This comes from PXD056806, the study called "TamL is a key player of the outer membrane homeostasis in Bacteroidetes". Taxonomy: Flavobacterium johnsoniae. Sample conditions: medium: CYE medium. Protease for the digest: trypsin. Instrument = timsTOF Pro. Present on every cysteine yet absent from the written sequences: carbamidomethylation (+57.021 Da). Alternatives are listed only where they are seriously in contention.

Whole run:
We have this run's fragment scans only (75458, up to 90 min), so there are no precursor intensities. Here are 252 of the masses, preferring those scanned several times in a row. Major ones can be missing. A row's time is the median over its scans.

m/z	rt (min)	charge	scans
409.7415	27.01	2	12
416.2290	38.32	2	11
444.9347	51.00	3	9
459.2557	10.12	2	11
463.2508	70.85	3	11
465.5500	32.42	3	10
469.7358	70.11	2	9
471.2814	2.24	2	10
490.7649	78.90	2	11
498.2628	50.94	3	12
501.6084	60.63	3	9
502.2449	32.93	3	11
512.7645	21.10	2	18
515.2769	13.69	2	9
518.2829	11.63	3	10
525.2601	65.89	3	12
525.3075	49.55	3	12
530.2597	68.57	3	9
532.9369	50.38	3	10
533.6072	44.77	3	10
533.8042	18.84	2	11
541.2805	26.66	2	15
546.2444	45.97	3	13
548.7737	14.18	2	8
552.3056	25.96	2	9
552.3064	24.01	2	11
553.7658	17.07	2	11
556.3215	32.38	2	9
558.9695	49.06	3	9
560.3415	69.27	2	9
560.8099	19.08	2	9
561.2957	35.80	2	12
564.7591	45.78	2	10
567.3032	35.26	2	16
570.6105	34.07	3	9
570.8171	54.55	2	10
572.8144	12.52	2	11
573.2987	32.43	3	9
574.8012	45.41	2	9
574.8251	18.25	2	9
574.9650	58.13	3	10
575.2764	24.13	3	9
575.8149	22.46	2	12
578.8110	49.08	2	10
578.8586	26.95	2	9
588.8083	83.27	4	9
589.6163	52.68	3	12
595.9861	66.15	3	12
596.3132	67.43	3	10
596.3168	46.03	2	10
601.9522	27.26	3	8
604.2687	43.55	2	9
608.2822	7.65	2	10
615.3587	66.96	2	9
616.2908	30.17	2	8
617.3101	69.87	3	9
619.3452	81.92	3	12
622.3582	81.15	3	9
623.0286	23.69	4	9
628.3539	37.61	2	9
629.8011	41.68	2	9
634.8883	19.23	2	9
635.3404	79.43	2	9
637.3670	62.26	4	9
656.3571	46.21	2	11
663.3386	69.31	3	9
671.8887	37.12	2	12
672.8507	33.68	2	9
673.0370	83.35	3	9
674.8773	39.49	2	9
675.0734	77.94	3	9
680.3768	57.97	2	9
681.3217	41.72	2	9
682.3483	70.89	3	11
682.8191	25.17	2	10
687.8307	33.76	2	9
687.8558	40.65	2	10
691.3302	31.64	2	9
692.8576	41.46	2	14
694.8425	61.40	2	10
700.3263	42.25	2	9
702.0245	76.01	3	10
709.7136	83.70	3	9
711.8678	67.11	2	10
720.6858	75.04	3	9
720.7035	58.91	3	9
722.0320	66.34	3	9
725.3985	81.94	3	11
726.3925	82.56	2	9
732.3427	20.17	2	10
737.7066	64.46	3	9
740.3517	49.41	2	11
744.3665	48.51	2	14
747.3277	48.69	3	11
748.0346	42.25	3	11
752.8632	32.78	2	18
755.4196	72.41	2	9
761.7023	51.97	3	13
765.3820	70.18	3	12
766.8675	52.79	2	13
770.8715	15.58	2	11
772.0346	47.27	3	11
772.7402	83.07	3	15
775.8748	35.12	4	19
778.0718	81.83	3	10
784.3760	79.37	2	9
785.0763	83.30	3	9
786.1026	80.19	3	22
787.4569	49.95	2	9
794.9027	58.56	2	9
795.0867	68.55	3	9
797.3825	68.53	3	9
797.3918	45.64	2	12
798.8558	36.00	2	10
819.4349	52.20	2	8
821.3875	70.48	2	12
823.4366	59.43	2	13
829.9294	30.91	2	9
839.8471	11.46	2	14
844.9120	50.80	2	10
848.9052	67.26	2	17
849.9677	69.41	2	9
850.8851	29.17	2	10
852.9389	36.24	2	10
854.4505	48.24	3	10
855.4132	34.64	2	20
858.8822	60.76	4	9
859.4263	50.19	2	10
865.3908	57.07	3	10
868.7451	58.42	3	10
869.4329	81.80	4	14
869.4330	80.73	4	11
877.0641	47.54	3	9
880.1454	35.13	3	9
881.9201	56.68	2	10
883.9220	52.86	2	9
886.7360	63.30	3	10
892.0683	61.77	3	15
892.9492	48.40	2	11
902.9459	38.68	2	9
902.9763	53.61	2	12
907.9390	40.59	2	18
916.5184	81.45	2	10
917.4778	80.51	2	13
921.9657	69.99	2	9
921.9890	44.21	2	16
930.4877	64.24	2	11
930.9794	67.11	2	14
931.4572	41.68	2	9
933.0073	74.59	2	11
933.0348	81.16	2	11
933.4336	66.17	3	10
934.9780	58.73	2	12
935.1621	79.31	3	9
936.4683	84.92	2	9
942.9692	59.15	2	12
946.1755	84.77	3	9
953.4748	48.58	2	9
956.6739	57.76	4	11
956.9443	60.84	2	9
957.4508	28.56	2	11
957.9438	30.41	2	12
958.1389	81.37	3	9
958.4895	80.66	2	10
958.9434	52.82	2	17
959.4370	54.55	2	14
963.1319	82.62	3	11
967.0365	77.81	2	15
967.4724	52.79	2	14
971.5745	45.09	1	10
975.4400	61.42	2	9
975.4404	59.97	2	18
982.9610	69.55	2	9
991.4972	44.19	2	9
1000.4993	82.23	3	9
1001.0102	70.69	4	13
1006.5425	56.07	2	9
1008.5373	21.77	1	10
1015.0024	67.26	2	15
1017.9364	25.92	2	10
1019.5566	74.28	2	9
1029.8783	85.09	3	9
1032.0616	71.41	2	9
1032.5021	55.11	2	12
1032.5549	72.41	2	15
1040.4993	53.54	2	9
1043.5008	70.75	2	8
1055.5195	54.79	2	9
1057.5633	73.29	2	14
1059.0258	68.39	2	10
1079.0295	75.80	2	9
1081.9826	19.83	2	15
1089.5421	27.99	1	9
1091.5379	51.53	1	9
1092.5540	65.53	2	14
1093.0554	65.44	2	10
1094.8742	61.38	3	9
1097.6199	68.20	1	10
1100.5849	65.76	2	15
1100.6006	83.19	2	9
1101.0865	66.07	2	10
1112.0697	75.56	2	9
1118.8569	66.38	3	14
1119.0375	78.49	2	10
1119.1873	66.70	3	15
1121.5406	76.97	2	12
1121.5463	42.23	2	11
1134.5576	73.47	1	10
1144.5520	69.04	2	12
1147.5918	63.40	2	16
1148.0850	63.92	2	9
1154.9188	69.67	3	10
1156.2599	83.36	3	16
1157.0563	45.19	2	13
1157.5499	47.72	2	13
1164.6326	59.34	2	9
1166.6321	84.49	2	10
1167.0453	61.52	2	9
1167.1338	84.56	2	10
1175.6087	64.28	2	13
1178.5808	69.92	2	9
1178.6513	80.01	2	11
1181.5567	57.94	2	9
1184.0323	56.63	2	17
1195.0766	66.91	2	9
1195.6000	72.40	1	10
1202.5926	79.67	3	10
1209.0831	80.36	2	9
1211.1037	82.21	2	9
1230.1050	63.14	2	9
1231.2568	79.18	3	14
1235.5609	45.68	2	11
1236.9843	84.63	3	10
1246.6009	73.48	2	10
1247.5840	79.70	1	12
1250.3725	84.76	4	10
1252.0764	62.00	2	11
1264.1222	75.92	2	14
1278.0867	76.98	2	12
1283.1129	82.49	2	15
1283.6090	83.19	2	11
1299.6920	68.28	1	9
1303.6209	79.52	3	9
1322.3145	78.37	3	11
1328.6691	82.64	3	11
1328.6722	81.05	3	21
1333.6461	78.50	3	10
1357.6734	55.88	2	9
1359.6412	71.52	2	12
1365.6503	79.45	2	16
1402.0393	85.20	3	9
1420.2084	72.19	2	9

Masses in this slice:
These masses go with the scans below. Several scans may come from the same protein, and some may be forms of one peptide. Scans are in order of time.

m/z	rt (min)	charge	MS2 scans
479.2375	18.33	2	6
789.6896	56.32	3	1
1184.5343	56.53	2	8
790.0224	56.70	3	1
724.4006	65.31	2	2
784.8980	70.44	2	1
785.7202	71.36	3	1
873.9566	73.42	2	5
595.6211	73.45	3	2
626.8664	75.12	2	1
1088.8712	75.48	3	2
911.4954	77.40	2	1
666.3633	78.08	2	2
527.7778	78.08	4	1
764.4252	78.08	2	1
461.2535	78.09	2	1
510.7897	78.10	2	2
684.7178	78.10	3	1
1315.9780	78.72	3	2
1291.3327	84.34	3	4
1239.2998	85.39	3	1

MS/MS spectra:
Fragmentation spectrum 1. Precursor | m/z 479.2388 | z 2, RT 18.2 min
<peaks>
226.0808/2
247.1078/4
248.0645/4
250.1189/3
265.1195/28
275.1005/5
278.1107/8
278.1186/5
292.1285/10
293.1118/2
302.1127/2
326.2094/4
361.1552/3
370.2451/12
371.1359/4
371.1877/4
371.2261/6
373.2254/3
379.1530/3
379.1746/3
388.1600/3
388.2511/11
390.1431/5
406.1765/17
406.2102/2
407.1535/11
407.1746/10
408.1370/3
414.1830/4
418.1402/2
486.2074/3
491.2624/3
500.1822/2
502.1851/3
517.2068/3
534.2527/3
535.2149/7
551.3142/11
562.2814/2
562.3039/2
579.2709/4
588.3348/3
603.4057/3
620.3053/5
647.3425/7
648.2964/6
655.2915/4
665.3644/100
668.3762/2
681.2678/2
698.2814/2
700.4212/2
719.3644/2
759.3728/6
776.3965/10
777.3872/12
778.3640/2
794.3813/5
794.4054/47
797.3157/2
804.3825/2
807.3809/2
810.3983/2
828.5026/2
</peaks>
Proposed sequence: YENYQIK, probability 99%
Assignments:
- 388.2511: y3
- 551.3142: y4
- 665.3644: y5
- 794.4054: y6
- 293.1118: b2
- 407.1535: b3
- 698.2814: b5
- 370.2451: y3-H2O
- 371.2261: y3-NH3
- 776.3965: y6-H2O
- 777.3872: y6-NH3
- 275.1005: b2-H2O
- 265.1195: a2
- 250.1189: internal NY-CO
- 278.1107: internal NY
- 292.1285: internal YQ
- 535.2149: internal ENYQ

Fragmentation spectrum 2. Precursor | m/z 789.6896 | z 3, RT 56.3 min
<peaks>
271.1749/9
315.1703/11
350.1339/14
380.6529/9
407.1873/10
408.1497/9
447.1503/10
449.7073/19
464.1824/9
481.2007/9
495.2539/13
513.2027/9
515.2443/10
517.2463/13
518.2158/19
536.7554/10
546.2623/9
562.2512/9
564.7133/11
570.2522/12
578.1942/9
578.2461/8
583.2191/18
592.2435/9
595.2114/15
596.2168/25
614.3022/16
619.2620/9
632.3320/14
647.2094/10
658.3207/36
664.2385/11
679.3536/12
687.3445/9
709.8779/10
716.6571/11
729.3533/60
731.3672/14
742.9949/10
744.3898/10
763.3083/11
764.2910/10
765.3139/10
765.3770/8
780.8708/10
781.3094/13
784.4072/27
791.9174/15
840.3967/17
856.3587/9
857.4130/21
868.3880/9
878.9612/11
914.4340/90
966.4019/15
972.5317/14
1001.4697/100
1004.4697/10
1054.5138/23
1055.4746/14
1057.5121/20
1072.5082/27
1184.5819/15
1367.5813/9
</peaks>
Proposed sequence: ADYNMSVGQSELASGQAYYNAK, probability 99%
Assignments:
- 495.2539: y4
- 658.3207: y5
- 729.3533: y6
- 857.4130: y7
- 914.4340: y8
- 1001.4697: y9
- 1072.5082: y10
- 536.7554: y10²⁺
- 765.3770: y14²⁺
- 350.1339: b3
- 464.1824: b4
- 595.2114: b5
- 781.3094: b7
- 966.4019: b9
- 315.1703: y3-NH3
- 840.3967: y7-NH3
- 1054.5138: y10-H2O
- 1055.4746: y10-NH3
- 447.1503: b4-NH3
- 578.1942: b5-NH3
- 664.2385: b6-H2O
- 763.3083: b7-H2O
- 764.2910: b7-NH3

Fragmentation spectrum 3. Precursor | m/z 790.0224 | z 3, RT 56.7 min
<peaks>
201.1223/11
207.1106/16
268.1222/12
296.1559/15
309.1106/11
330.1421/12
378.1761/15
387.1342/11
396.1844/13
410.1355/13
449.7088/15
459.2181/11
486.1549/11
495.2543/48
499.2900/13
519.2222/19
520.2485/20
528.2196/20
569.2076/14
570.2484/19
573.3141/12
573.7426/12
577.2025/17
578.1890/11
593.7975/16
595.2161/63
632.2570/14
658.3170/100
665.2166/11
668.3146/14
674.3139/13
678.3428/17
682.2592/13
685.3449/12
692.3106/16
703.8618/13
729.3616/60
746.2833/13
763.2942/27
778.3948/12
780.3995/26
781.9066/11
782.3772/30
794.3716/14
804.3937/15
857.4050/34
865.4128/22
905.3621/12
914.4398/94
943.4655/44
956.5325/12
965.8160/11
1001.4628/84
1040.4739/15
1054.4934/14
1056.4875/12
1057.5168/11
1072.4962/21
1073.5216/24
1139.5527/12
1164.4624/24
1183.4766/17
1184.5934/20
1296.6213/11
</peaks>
Proposed sequence: ADYNMSVGQSELASGQAYYNAK picked at isotope +1, probability 90%
Assignments:
- 495.2543: y4
- 658.3170: y5
- 729.3616: y6
- 857.4050: y7
- 914.4398: y8
- 1001.4628: y9
- 1072.4962: y10
- 595.2161: b5
- 682.2592: b6
- 201.1223: y2-NH3
- 1054.4934: y10-H2O
- 1296.6213: y12-H2O
- 577.2025: b5-H2O
- 578.1890: b5-NH3
- 665.2166: b6-NH3
- 763.2942: b7-H2O
- 1164.4624: b11-H2O

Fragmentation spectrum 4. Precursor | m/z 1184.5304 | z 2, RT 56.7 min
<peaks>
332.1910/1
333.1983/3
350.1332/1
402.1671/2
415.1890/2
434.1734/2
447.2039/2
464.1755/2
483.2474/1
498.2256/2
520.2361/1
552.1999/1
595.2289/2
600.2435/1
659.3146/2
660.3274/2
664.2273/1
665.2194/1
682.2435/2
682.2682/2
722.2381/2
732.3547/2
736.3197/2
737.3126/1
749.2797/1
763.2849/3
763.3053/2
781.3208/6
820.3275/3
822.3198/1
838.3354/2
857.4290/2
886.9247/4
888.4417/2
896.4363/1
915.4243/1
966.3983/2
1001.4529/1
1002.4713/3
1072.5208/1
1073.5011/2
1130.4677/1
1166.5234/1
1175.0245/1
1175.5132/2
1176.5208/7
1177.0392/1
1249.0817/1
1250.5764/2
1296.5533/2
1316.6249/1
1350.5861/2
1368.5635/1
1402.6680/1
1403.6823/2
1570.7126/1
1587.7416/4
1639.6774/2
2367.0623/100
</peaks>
Against scan 2, this peptide measures about 1.00 Da heavier. Shared peaks include scan 2's b3, b4, b7 and b9. Moved by the same mass: that scan's y8 to 915.4243, y9 to 1002.4713, y10 to 1073.5011.
Proposed sequence: ADYNMSVGQSELASGQ(deam)AYYNAK, probability 55% or ADYNMSVGQSELASGQAYYN(deam)AK, probability 30%
Assignments (first sequence):
- 332.1910: y3
- 915.4243: y8
- 1002.4713: y9
- 1073.5011: y10
- 1402.6680: y13
- 1587.7416: y15
- 350.1332: b3
- 464.1755: b4
- 595.2289: b5
- 682.2435: b6
- 781.3208: b7
- 838.3354: b8
- 966.3983: b9
- 1639.6774: b16
- 1570.7126: y15-NH3
- 1001.4529: y19-NH3²⁺
- 664.2273: b6-H2O
- 665.2194: b6-NH3
- 763.3053: b7-H2O
- 820.3275: b8-H2O
- 1175.5132: prec-H2O²⁺
- 1403.6823: y13 isotope

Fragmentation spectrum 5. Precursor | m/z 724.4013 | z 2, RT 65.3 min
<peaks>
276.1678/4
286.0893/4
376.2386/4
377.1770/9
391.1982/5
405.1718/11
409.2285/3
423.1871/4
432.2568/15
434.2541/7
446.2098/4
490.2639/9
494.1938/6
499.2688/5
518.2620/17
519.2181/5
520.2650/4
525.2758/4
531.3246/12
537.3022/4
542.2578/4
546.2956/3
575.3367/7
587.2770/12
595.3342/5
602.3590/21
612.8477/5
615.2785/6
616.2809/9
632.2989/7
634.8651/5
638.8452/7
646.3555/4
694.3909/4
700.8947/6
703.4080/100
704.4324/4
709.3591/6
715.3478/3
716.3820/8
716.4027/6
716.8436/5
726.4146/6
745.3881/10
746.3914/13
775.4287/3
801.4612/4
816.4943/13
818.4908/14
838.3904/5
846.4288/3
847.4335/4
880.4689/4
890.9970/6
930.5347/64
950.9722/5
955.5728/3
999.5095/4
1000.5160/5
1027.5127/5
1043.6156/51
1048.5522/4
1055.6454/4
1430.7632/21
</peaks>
Proposed sequence: PGSYLNLTAVGVTR, probability 99%
Assignments:
- 276.1678: y2
- 432.2568: y4
- 531.3246: y5
- 602.3590: y6
- 703.4080: y7
- 816.4943: y8
- 930.5347: y9
- 1043.6156: y10
- 405.1718: b4
- 518.2620: b5
- 632.2989: b6
- 745.3881: b7
- 846.4288: b8
- 595.3342: y11-NH3²⁺
- 638.8452: y12-NH3²⁺
- 615.2785: b6-NH3
- 999.5095: b10-NH3
- 490.2639: a5
- 391.1982: internal YLN
- 847.4335: b8 isotope

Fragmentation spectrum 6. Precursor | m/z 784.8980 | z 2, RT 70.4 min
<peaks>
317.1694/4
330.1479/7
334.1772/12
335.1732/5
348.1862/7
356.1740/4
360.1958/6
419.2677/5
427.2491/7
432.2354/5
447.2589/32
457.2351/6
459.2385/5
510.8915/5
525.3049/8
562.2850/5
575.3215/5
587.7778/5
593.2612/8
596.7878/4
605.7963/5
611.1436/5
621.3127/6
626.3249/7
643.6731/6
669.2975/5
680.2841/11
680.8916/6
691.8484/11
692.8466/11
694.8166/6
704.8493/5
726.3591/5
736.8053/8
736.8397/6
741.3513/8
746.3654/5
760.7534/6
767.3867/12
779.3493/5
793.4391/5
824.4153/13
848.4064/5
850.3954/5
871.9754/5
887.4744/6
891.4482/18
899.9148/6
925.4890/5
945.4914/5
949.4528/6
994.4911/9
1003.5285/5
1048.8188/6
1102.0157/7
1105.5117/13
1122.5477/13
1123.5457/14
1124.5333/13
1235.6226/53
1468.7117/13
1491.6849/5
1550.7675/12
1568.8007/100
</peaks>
Proposed sequence: VSFLQS(-h2o)TTNLDFSK, probability 25% or VSFLQST(-h2o)TNLDFSK, probability 15%
Assignments (first sequence):
- 824.4153: y7
- 994.4911: y9
- 1122.5477: y10
- 1235.6226: y11
- 691.8484: y12²⁺
- 334.1772: b3
- 447.2589: b4
- 575.3215: b5
- 1105.5117: y10-NH3
- 726.3591: y13-H2O²⁺
- 626.3249: b6-H2O
- 419.2677: a4
- 1568.8007: prec
- 1123.5457: y10 isotope

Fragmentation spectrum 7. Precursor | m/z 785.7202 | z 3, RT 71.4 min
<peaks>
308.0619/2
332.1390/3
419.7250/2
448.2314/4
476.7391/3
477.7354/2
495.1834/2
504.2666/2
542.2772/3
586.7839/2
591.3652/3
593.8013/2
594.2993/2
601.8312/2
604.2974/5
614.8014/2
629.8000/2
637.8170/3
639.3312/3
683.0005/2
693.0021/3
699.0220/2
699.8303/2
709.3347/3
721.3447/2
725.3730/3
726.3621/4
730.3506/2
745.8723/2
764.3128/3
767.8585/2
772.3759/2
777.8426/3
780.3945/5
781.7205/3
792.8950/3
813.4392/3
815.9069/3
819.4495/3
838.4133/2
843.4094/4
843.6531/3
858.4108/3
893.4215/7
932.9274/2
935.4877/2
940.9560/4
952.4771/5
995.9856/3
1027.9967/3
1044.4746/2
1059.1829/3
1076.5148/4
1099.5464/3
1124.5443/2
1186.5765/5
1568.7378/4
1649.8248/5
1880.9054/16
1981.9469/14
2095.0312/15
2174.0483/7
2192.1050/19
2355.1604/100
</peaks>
Proposed sequence: YPLTETTSLYSFGGISYRN(deam)GK, probability 95%
Assignments:
- 419.7250: y7²⁺
- 448.2314: y8²⁺
- 952.4771: y9
- 476.7391: y9²⁺
- 1099.5464: y10
- 1186.5765: y11
- 593.8013: y11²⁺
- 940.9560: y17²⁺
- 1981.9469: y18
- 2095.0312: y19
- 2192.1050: y20
- 604.2974: b5
- 893.4215: b8
- 1880.9054: b17
- 1076.5148: b19²⁺
- 2174.0483: y20-H2O
- 2355.1604: prec
- 542.2772: internal PLTET
- 594.2993: y11²⁺ isotope

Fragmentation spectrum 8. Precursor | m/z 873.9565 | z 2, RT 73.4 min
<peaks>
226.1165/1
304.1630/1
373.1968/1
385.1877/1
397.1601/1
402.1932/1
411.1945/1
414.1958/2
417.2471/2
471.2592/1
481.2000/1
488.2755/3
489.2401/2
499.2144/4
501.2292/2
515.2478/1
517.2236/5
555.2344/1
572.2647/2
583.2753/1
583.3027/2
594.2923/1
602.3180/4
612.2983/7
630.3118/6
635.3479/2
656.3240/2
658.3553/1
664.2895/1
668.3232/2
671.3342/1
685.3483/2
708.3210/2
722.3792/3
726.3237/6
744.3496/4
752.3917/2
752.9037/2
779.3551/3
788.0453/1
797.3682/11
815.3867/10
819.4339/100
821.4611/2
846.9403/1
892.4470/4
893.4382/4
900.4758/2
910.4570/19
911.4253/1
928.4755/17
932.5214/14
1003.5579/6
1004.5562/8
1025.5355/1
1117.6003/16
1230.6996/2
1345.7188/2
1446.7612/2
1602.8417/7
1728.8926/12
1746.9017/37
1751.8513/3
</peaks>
Proposed sequence: GSVGTDLNAIPSFAIER, probability 99%
Assignments:
- 304.1630: y2
- 417.2471: y3
- 488.2755: y4
- 635.3479: y5
- 722.3792: y6
- 819.4339: y7
- 932.5214: y8
- 1003.5579: y9
- 1117.6003: y10
- 1230.6996: y11
- 1345.7188: y12
- 1446.7612: y13
- 752.3917: y14²⁺
- 1602.8417: y15
- 402.1932: b5
- 517.2236: b6
- 630.3118: b7
- 744.3496: b8
- 815.3867: b9
- 928.4755: b10
- 1025.5355: b11
- 471.2592: y4-NH3
- 226.1165: b3-H2O
- 499.2144: b6-H2O
- 612.2983: b7-H2O
- 797.3682: b9-H2O
- 910.4570: b10-H2O
- 602.3180: a7
- 900.4758: a10
- 1746.9017: prec
- 414.1958: internal DLNA

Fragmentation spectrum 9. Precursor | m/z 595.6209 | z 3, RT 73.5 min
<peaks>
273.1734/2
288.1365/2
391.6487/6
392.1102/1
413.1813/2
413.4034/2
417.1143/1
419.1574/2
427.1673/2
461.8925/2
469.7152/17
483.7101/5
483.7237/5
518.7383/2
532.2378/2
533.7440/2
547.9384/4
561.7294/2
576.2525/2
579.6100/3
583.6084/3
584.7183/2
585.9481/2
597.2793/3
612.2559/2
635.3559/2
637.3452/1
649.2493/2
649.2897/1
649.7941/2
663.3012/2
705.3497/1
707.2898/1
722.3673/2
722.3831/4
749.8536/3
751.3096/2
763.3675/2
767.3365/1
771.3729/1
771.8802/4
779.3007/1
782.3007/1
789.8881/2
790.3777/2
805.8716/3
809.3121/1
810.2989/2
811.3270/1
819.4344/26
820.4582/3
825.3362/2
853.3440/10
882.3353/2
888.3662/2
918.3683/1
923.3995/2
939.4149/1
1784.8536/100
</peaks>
Proposed sequence: GSVGTDLNAIPSFAIER with a calcium ion in place of two protons (+37.947 Da) (unlocalised), probability 40%
Assignments:
- 635.3559: y5
- 722.3831: y6
- 819.4344: y7
- 771.3729: y14²⁺
- 782.3007: b8
- 853.3440: b9
- 705.3497: y6-NH3
- 1784.8536: prec

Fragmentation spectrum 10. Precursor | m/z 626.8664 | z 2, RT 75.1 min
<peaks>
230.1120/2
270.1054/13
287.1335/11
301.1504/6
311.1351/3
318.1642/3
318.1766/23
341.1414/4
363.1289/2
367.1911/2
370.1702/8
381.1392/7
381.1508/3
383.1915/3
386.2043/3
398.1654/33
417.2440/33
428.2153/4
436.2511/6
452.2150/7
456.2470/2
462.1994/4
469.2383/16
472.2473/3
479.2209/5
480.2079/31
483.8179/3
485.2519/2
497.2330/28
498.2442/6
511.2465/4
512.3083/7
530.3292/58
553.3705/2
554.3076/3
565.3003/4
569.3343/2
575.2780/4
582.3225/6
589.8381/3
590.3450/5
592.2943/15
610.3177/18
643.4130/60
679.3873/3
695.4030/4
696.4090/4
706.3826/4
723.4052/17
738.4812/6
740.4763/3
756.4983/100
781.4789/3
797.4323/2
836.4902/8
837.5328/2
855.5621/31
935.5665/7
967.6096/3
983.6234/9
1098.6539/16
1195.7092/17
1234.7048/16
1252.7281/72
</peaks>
Proposed sequence: GPDQVLILVNGK, probability 99%
Assignments:
- 318.1766: y3
- 417.2440: y4
- 530.3292: y5
- 643.4130: y6
- 756.4983: y7
- 855.5621: y8
- 983.6234: y9
- 1098.6539: y10
- 1195.7092: y11
- 270.1054: b3
- 398.1654: b4
- 497.2330: b5
- 610.3177: b6
- 723.4052: b7
- 836.4902: b8
- 935.5665: b9
- 301.1504: y3-NH3
- 589.8381: y11-NH3²⁺
- 381.1392: b4-NH3
- 479.2209: b5-H2O
- 480.2079: b5-NH3
- 706.3826: b7-NH3
- 370.1702: a4
- 469.2383: a5
- 582.3225: a6
- 695.4030: a7
- 1252.7281: prec
- 456.2470: internal DQVL

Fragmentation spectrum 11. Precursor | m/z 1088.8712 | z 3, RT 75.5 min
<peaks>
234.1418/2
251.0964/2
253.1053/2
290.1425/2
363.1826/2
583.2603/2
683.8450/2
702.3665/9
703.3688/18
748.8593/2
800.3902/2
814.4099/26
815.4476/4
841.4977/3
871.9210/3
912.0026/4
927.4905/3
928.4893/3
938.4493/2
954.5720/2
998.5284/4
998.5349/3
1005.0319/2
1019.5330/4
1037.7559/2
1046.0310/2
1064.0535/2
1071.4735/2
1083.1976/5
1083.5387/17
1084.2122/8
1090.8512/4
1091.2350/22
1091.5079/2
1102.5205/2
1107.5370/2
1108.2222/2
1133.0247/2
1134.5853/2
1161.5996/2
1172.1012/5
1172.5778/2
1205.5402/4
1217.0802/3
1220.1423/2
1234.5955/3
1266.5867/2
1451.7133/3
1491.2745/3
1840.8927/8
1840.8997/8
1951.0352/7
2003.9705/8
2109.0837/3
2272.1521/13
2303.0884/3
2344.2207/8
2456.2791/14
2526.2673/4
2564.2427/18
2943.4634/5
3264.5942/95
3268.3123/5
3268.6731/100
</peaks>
Proposed sequence: SYAFNRLPNGSGTFTQVYQNGFLPEIESK, probability 90%
Assignments:
- 234.1418: y2
- 363.1826: y3
- 702.3665: y6
- 815.4476: y7
- 1019.5330: y9
- 2526.2673: y23
- 2943.4634: y26
- 583.2603: b5
- 1840.8997: b17
- 2003.9705: b18
- 2303.0884: b21
- 1451.7133: b26²⁺
- 1217.0802: b22-NH3²⁺
- 1083.1976: prec-NH3³⁺
- 3264.5942: prec
- 1083.5387: prec-NH3³⁺ isotope

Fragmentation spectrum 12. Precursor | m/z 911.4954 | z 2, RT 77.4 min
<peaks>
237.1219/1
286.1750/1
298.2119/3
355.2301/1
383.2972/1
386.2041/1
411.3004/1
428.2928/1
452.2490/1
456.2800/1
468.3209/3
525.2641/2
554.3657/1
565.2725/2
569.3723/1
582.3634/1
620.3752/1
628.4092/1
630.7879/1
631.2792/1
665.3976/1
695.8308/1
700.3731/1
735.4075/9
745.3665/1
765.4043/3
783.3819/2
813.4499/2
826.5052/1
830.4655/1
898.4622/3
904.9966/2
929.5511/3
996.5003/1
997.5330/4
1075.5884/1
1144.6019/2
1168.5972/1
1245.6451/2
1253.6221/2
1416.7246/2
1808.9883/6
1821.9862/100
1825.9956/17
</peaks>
Proposed sequence: KLDVLSGLNVAFGGEFR, probability 90%
Assignments:
- 565.2725: y5
- 783.3819: y7
- 996.5003: y9
- 1253.6221: y12
- 456.2800: b4
- 569.3723: b5
- 826.5052: b8
- 1821.9862: prec

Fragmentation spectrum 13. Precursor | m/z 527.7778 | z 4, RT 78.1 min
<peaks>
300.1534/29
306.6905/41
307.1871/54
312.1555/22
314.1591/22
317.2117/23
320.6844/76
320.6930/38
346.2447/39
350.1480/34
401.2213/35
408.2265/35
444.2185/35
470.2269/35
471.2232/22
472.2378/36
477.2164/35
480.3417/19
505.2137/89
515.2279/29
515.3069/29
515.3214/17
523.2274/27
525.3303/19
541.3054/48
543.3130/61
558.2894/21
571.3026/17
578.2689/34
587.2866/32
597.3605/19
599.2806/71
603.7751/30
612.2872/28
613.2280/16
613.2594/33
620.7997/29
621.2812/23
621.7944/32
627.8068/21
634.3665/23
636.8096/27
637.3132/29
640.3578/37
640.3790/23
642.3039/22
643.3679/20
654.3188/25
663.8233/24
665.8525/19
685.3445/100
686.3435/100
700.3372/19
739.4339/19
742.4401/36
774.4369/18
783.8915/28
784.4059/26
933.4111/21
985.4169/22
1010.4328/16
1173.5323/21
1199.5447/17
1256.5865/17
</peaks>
Proposed sequence: VKTDVPVPVDVFNIADITK plus a calcium ion in place of two protons (+37.947 Da), site not determined, probability 40%
Assignments:
- 774.4369: y7
- 1173.5323: y10
- 587.2866: y10²⁺
- 636.8096: y11²⁺
- 685.3445: y12²⁺
- 543.3130: b5
- 640.3578: b6
- 320.6844: b6²⁺
- 739.4339: b7
- 643.3679: y6-NH3
- 578.2689: y10-H2O²⁺
- 627.8068: y11-H2O²⁺
- 515.3214: a5
- 300.1534: internal IAD
- 312.1555: internal DVP
- 637.3132: y11²⁺ isotope

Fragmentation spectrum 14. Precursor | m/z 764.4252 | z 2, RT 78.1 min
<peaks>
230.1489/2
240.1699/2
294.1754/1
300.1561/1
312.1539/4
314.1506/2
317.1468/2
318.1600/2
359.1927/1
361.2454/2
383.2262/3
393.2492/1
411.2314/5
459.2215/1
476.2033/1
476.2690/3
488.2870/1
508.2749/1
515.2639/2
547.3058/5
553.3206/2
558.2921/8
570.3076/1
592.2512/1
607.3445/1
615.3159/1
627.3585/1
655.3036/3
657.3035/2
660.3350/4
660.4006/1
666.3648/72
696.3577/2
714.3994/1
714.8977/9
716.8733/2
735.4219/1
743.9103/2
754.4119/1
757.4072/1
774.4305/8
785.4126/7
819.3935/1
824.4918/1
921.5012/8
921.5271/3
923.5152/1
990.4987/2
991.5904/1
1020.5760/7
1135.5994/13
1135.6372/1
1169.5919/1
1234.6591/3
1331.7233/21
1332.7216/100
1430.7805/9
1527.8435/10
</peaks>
Proposed sequence: PVPVDVFNIADITK, probability 99%
Assignments:
- 361.2454: y3
- 476.2690: y4
- 547.3058: y5
- 660.4006: y6
- 774.4305: y7
- 921.5012: y8
- 1020.5760: y9
- 1135.5994: y10
- 1234.6591: y11
- 1331.7233: y12
- 666.3648: y12²⁺
- 1430.7805: y13
- 294.1754: b3
- 393.2492: b4
- 508.2749: b5
- 607.3445: b6
- 754.4119: b7
- 230.1489: y2-H2O
- 757.4072: y7-NH3
- 1527.8435: prec
- 300.1561: internal IAD
- 312.1539: internal PVD
- 558.2921: internal PVDVF

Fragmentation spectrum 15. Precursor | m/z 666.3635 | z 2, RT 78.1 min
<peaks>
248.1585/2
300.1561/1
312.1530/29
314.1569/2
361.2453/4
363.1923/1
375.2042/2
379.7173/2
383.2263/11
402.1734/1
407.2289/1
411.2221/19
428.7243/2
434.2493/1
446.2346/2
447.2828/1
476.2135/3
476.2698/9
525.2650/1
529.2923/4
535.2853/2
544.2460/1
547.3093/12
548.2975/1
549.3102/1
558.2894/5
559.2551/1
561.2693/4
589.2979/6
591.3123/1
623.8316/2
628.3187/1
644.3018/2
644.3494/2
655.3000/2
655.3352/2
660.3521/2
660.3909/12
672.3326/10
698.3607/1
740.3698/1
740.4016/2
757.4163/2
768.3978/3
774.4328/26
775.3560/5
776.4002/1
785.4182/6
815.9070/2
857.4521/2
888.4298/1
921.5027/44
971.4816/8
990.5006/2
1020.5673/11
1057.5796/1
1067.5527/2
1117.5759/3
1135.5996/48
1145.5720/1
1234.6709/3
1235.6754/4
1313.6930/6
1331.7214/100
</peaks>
Against scan 14, this peptide measures about 196.12 Da lighter. Shared peaks include that scan's y4, y5, y6, y7, y8, y9, y10 and y11. Moved by the same mass: scan 14's b5 to 312.1530 (b3 here), b6 to 411.2221 (b4 here), b7 to 558.2894 (b5 here).
Proposed sequence: PVDVFNIADITK, probability 99%
Assignments:
- 248.1585: y2
- 361.2453: y3
- 476.2698: y4
- 547.3093: y5
- 660.3909: y6
- 774.4328: y7
- 921.5027: y8
- 1020.5673: y9
- 1135.5996: y10
- 1234.6709: y11
- 312.1530: b3
- 411.2221: b4
- 558.2894: b5
- 672.3326: b6
- 785.4182: b7
- 971.4816: b9
- 529.2923: y5-H2O
- 757.4163: y7-NH3
- 1117.5759: y10-H2O
- 655.3000: b6-NH3
- 768.3978: b7-NH3
- 383.2263: a4
- 1331.7214: prec
- 300.1561: internal IAD
- 375.2042: internal FNI
- 476.2135: internal DVFN
- 1235.6754: y11 isotope

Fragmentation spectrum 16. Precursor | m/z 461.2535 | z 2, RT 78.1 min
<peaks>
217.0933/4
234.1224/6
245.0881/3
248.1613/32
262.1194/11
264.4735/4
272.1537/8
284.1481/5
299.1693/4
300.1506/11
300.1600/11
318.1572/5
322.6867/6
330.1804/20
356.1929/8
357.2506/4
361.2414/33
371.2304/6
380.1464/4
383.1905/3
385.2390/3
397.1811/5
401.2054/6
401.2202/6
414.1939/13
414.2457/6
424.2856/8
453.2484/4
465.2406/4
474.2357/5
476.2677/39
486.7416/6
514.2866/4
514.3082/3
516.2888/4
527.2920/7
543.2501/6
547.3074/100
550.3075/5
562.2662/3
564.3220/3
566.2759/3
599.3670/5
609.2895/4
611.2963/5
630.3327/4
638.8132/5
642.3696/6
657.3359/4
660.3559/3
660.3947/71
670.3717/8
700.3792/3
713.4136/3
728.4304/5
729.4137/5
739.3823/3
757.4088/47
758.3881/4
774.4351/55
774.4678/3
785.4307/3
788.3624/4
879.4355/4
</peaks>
Compared with scan 15, this peptide measures about 410.22 Da lighter. The peaks in common include that scan's y2, y3, y4, y5, y6 and y7. Moved by the same mass: scan 15's b6 to 262.1194 (b2 here).
Proposed sequence: FNIADITK, probability 99%
Assignments:
- 248.1613: y2
- 361.2414: y3
- 476.2677: y4
- 547.3074: y5
- 660.3947: y6
- 774.4351: y7
- 262.1194: b2
- 642.3696: y6-H2O
- 757.4088: y7-NH3
- 245.0881: b2-NH3
- 543.2501: b5-H2O
- 657.3359: b6-NH3
- 234.1224: a2
- 299.1693: internal NIA
- 401.2054: internal ADIT

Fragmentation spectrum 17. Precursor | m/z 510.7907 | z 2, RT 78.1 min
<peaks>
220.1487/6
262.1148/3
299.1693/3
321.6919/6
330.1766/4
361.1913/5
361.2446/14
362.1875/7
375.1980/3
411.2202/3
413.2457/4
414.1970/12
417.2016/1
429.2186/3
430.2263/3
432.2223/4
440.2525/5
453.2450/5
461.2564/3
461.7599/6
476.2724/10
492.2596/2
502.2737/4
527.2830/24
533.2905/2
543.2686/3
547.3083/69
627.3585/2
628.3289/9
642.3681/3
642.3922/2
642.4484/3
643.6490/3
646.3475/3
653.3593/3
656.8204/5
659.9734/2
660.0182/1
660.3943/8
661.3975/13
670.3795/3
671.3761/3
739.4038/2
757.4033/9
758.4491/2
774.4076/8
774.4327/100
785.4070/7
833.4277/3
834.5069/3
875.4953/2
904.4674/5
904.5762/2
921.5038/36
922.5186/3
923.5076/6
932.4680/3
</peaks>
Against scan 16, this peptide measures about 99.07 Da heavier. The peaks in common include that scan's y3, y4, y5, y6 and y7. Shifted by that mass: that scan's b2 to 361.1913 (b3 here).
Proposed sequence: VFNIADITK, probability 99%
Assignments:
- 361.2446: y3
- 476.2724: y4
- 547.3083: y5
- 660.3943: y6
- 774.4327: y7
- 921.5038: y8
- 461.2564: y8²⁺
- 361.1913: b3
- 321.6919: y6-H2O²⁺
- 757.4033: y7-NH3
- 502.2737: prec-NH3²⁺
- 299.1693: internal NIA
- 414.1970: internal NIAD

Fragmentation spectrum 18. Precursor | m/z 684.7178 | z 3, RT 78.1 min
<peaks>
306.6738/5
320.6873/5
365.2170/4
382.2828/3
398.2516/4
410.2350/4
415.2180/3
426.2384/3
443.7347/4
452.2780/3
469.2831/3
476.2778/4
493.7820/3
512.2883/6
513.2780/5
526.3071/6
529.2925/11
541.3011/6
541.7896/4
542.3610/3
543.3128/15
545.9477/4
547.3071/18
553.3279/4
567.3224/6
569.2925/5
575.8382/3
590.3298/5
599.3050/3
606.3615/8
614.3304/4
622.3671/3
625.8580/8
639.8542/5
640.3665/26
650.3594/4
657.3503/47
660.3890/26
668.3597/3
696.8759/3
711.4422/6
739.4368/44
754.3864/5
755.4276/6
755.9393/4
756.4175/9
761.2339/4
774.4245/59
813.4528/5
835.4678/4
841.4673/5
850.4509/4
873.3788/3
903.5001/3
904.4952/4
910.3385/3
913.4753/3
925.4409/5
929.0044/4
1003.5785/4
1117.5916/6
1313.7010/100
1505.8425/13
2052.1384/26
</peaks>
Proposed sequence: VKTDVPVPVD(-h2o)VFNIADITK, probability 35%
Assignments:
- 476.2778: y4
- 547.3071: y5
- 660.3890: y6
- 774.4245: y7
- 1117.5916: y10
- 1313.7010: y12
- 657.3503: y12²⁺
- 755.4276: y14²⁺
- 543.3128: b5
- 640.3665: b6
- 320.6873: b6²⁺
- 739.4368: b7
- 639.8542: b12²⁺
- 696.8759: b13²⁺
- 1505.8425: b14
- 529.2925: y5-H2O
- 756.4175: y7-H2O
- 903.5001: y8-H2O
- 904.4952: y8-NH3
- 426.2384: b4-H2O
- 622.3671: b6-H2O
- 410.2350: b8-NH3²⁺
- 711.4422: a7
- 2052.1384: prec

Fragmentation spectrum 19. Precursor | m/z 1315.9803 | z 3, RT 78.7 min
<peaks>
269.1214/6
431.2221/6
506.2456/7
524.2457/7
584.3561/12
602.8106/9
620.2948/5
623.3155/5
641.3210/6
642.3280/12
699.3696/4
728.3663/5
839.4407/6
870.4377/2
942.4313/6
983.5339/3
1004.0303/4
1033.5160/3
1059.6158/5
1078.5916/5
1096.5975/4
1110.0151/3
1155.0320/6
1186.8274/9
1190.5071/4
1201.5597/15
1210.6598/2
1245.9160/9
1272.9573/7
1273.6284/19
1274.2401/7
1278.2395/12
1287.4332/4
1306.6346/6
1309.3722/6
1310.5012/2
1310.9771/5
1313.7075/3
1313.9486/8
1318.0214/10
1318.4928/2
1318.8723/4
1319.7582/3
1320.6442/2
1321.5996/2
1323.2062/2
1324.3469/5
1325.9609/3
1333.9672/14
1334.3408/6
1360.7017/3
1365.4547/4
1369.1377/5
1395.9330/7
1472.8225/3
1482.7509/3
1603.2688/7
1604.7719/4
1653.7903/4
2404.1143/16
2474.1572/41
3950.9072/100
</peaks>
Proposed sequence: GAPQTSVTQILNYVAPSFTSNATSTADATDHVDPAQLR picked at isotope +1, probability 50%
Assignments:
- 584.3561: y5
- 699.3696: y6
- 1201.5597: y23²⁺
- 1272.9573: y36³⁺
- 641.3210: b7
- 870.4377: b9
- 983.5339: b10
- 1096.5975: b11
- 1210.6598: b12
- 1033.5160: y9-NH3
- 602.8106: y11-H2O²⁺
- 1320.6442: y12-NH3
- 524.2457: b6-H2O
- 623.3155: b7-H2O
- 1078.5916: b11-H2O
- 642.3280: b7 isotope

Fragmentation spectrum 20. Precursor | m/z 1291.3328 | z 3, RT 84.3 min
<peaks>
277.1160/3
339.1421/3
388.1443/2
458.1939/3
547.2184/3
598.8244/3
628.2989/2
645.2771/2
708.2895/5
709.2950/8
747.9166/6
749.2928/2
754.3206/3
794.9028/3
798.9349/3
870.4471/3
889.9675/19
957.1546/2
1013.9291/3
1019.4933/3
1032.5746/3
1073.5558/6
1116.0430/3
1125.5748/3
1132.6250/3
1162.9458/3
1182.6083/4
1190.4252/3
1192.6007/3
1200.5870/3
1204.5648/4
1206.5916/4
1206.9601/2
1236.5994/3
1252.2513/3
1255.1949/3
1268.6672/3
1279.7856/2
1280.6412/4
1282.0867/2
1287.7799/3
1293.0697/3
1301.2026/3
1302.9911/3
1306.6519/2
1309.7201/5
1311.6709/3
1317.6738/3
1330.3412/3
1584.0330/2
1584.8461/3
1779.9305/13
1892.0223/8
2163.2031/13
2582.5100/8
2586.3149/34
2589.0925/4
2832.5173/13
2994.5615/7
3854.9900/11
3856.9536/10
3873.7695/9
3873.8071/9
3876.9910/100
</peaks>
Proposed sequence: AGEEASYGLYDVNGALVTGILPSTSPLIVTDFFGNKR, probability 60%
Assignments:
- 598.8244: y10²⁺
- 1309.7201: y11
- 889.9675: y16²⁺
- 1892.0223: y17
- 2163.2031: y20
- 2994.5615: y28
- 458.1939: b5
- 708.2895: b7

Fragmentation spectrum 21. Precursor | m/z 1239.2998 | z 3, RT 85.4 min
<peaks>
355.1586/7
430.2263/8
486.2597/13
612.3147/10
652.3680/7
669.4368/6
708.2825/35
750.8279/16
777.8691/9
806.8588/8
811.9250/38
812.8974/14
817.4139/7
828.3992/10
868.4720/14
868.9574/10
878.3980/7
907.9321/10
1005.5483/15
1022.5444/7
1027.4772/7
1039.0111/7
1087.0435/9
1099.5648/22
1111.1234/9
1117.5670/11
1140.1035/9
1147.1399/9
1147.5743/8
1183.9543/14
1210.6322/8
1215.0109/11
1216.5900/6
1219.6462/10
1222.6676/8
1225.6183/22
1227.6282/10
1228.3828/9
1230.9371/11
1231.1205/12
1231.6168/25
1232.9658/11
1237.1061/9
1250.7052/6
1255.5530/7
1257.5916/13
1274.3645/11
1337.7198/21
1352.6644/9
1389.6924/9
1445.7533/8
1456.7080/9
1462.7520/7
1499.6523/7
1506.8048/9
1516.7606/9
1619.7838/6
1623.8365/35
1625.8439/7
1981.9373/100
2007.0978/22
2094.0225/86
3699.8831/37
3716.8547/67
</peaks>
Proposed sequence: AGEEASYGLYDVNGALVTGILPSTSPLIVTDFFGNK, probability 90%
Assignments:
- 612.3147: y5
- 828.3992: y7
- 1250.7052: y11
- 1337.7198: y12
- 811.9250: y15²⁺
- 868.4720: y16²⁺
- 2007.0978: y19
- 708.2825: b7
- 878.3980: b9
- 1255.5530: b12
- 2094.0225: b21
- 1022.5444: y9-H2O
- 1222.6676: y24-NH3²⁺

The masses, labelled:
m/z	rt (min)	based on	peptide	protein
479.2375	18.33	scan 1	YENYQIK	TonB-dependent receptor, plug (A5FJU2)
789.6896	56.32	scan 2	ADYNMSVGQSELASGQAYYNAK	TonB-dependent receptor, plug (A5FJU2)
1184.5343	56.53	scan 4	ADYNMSVGQSELASGQ(deam)AYYNAK (site uncertain)	TonB-dependent receptor, plug (A5FJU2)
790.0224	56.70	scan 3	ADYNMSVGQSELASGQAYYNAK picked at isotope +1	TonB-dependent receptor, plug (A5FJU2)
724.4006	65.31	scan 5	PGSYLNLTAVGVTR	TonB-dependent receptor, plug (A5FJU2)
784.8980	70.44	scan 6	VSFLQS(-h2o)TTNLDFSK (only a guess)	TonB-dependent receptor, plug (A5FJU2), if the peptide is right
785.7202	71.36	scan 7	YPLTETTSLYSFGGISYRN(deam)GK	TonB-dependent receptor, plug (A5FJU2)
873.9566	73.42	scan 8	GSVGTDLNAIPSFAIER	TonB-dependent receptor, plug (A5FJU2)
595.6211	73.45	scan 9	GSVGTDLNAIPSFAIER with a calcium ion in place of two protons (+37.947 Da) (unlocalised) (only a guess)	TonB-dependent receptor, plug (A5FJU2), if the peptide is right
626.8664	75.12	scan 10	GPDQVLILVNGK	TonB-dependent receptor, plug (A5FJU2)
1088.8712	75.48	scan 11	SYAFNRLPNGSGTFTQVYQNGFLPEIESK	TonB-dependent receptor, plug (A5FJU2)
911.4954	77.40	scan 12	KLDVLSGLNVAFGGEFR	TonB-dependent receptor, plug (A5FJU2)
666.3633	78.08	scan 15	PVDVFNIADITK	TonB-dependent receptor, plug (A5FJU2)
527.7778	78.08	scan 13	VKTDVPVPVDVFNIADITK and a calcium ion in place of two protons (+37.947 Da), position not fixed by the fragments (only a guess)	TonB-dependent receptor, plug (A5FJU2), if the peptide is right
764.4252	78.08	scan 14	PVPVDVFNIADITK	TonB-dependent receptor, plug (A5FJU2)
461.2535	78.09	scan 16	FNIADITK	TonB-dependent receptor, plug (A5FJU2)
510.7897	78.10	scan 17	VFNIADITK	TonB-dependent receptor, plug (A5FJU2)
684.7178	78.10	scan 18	VKTDVPVPVD(-h2o)VFNIADITK (only a guess)	TonB-dependent receptor, plug (A5FJU2), if the peptide is right
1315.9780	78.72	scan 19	GAPQTSVTQILNYVAPSFTSNATSTADATDHVDPAQLR picked at isotope +1 (uncertain)	TonB-dependent receptor, plug (A5FJU2), if the peptide is right
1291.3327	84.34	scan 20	AGEEASYGLYDVNGALVTGILPSTSPLIVTDFFGNKR (uncertain)	TonB-dependent receptor, plug (A5FJU2), if the peptide is right
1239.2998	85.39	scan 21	AGEEASYGLYDVNGALVTGILPSTSPLIVTDFFGNK	TonB-dependent receptor, plug (A5FJU2)

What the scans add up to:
- Scans 1, 2, 3, 4, 5, 7, 8, 10, 11, 12, 14, 15, 16, 17 and 21: 13 peptides of TonB-dependent receptor, plug (Fjoh_1490, A5FJU2). These scans cover residues 53-66, 107-118, 135-151, 222-235, 334-405 and 474-533 of its 948 residues. Scans 6, 9, 13, 18, 19 and 20 may belong here too.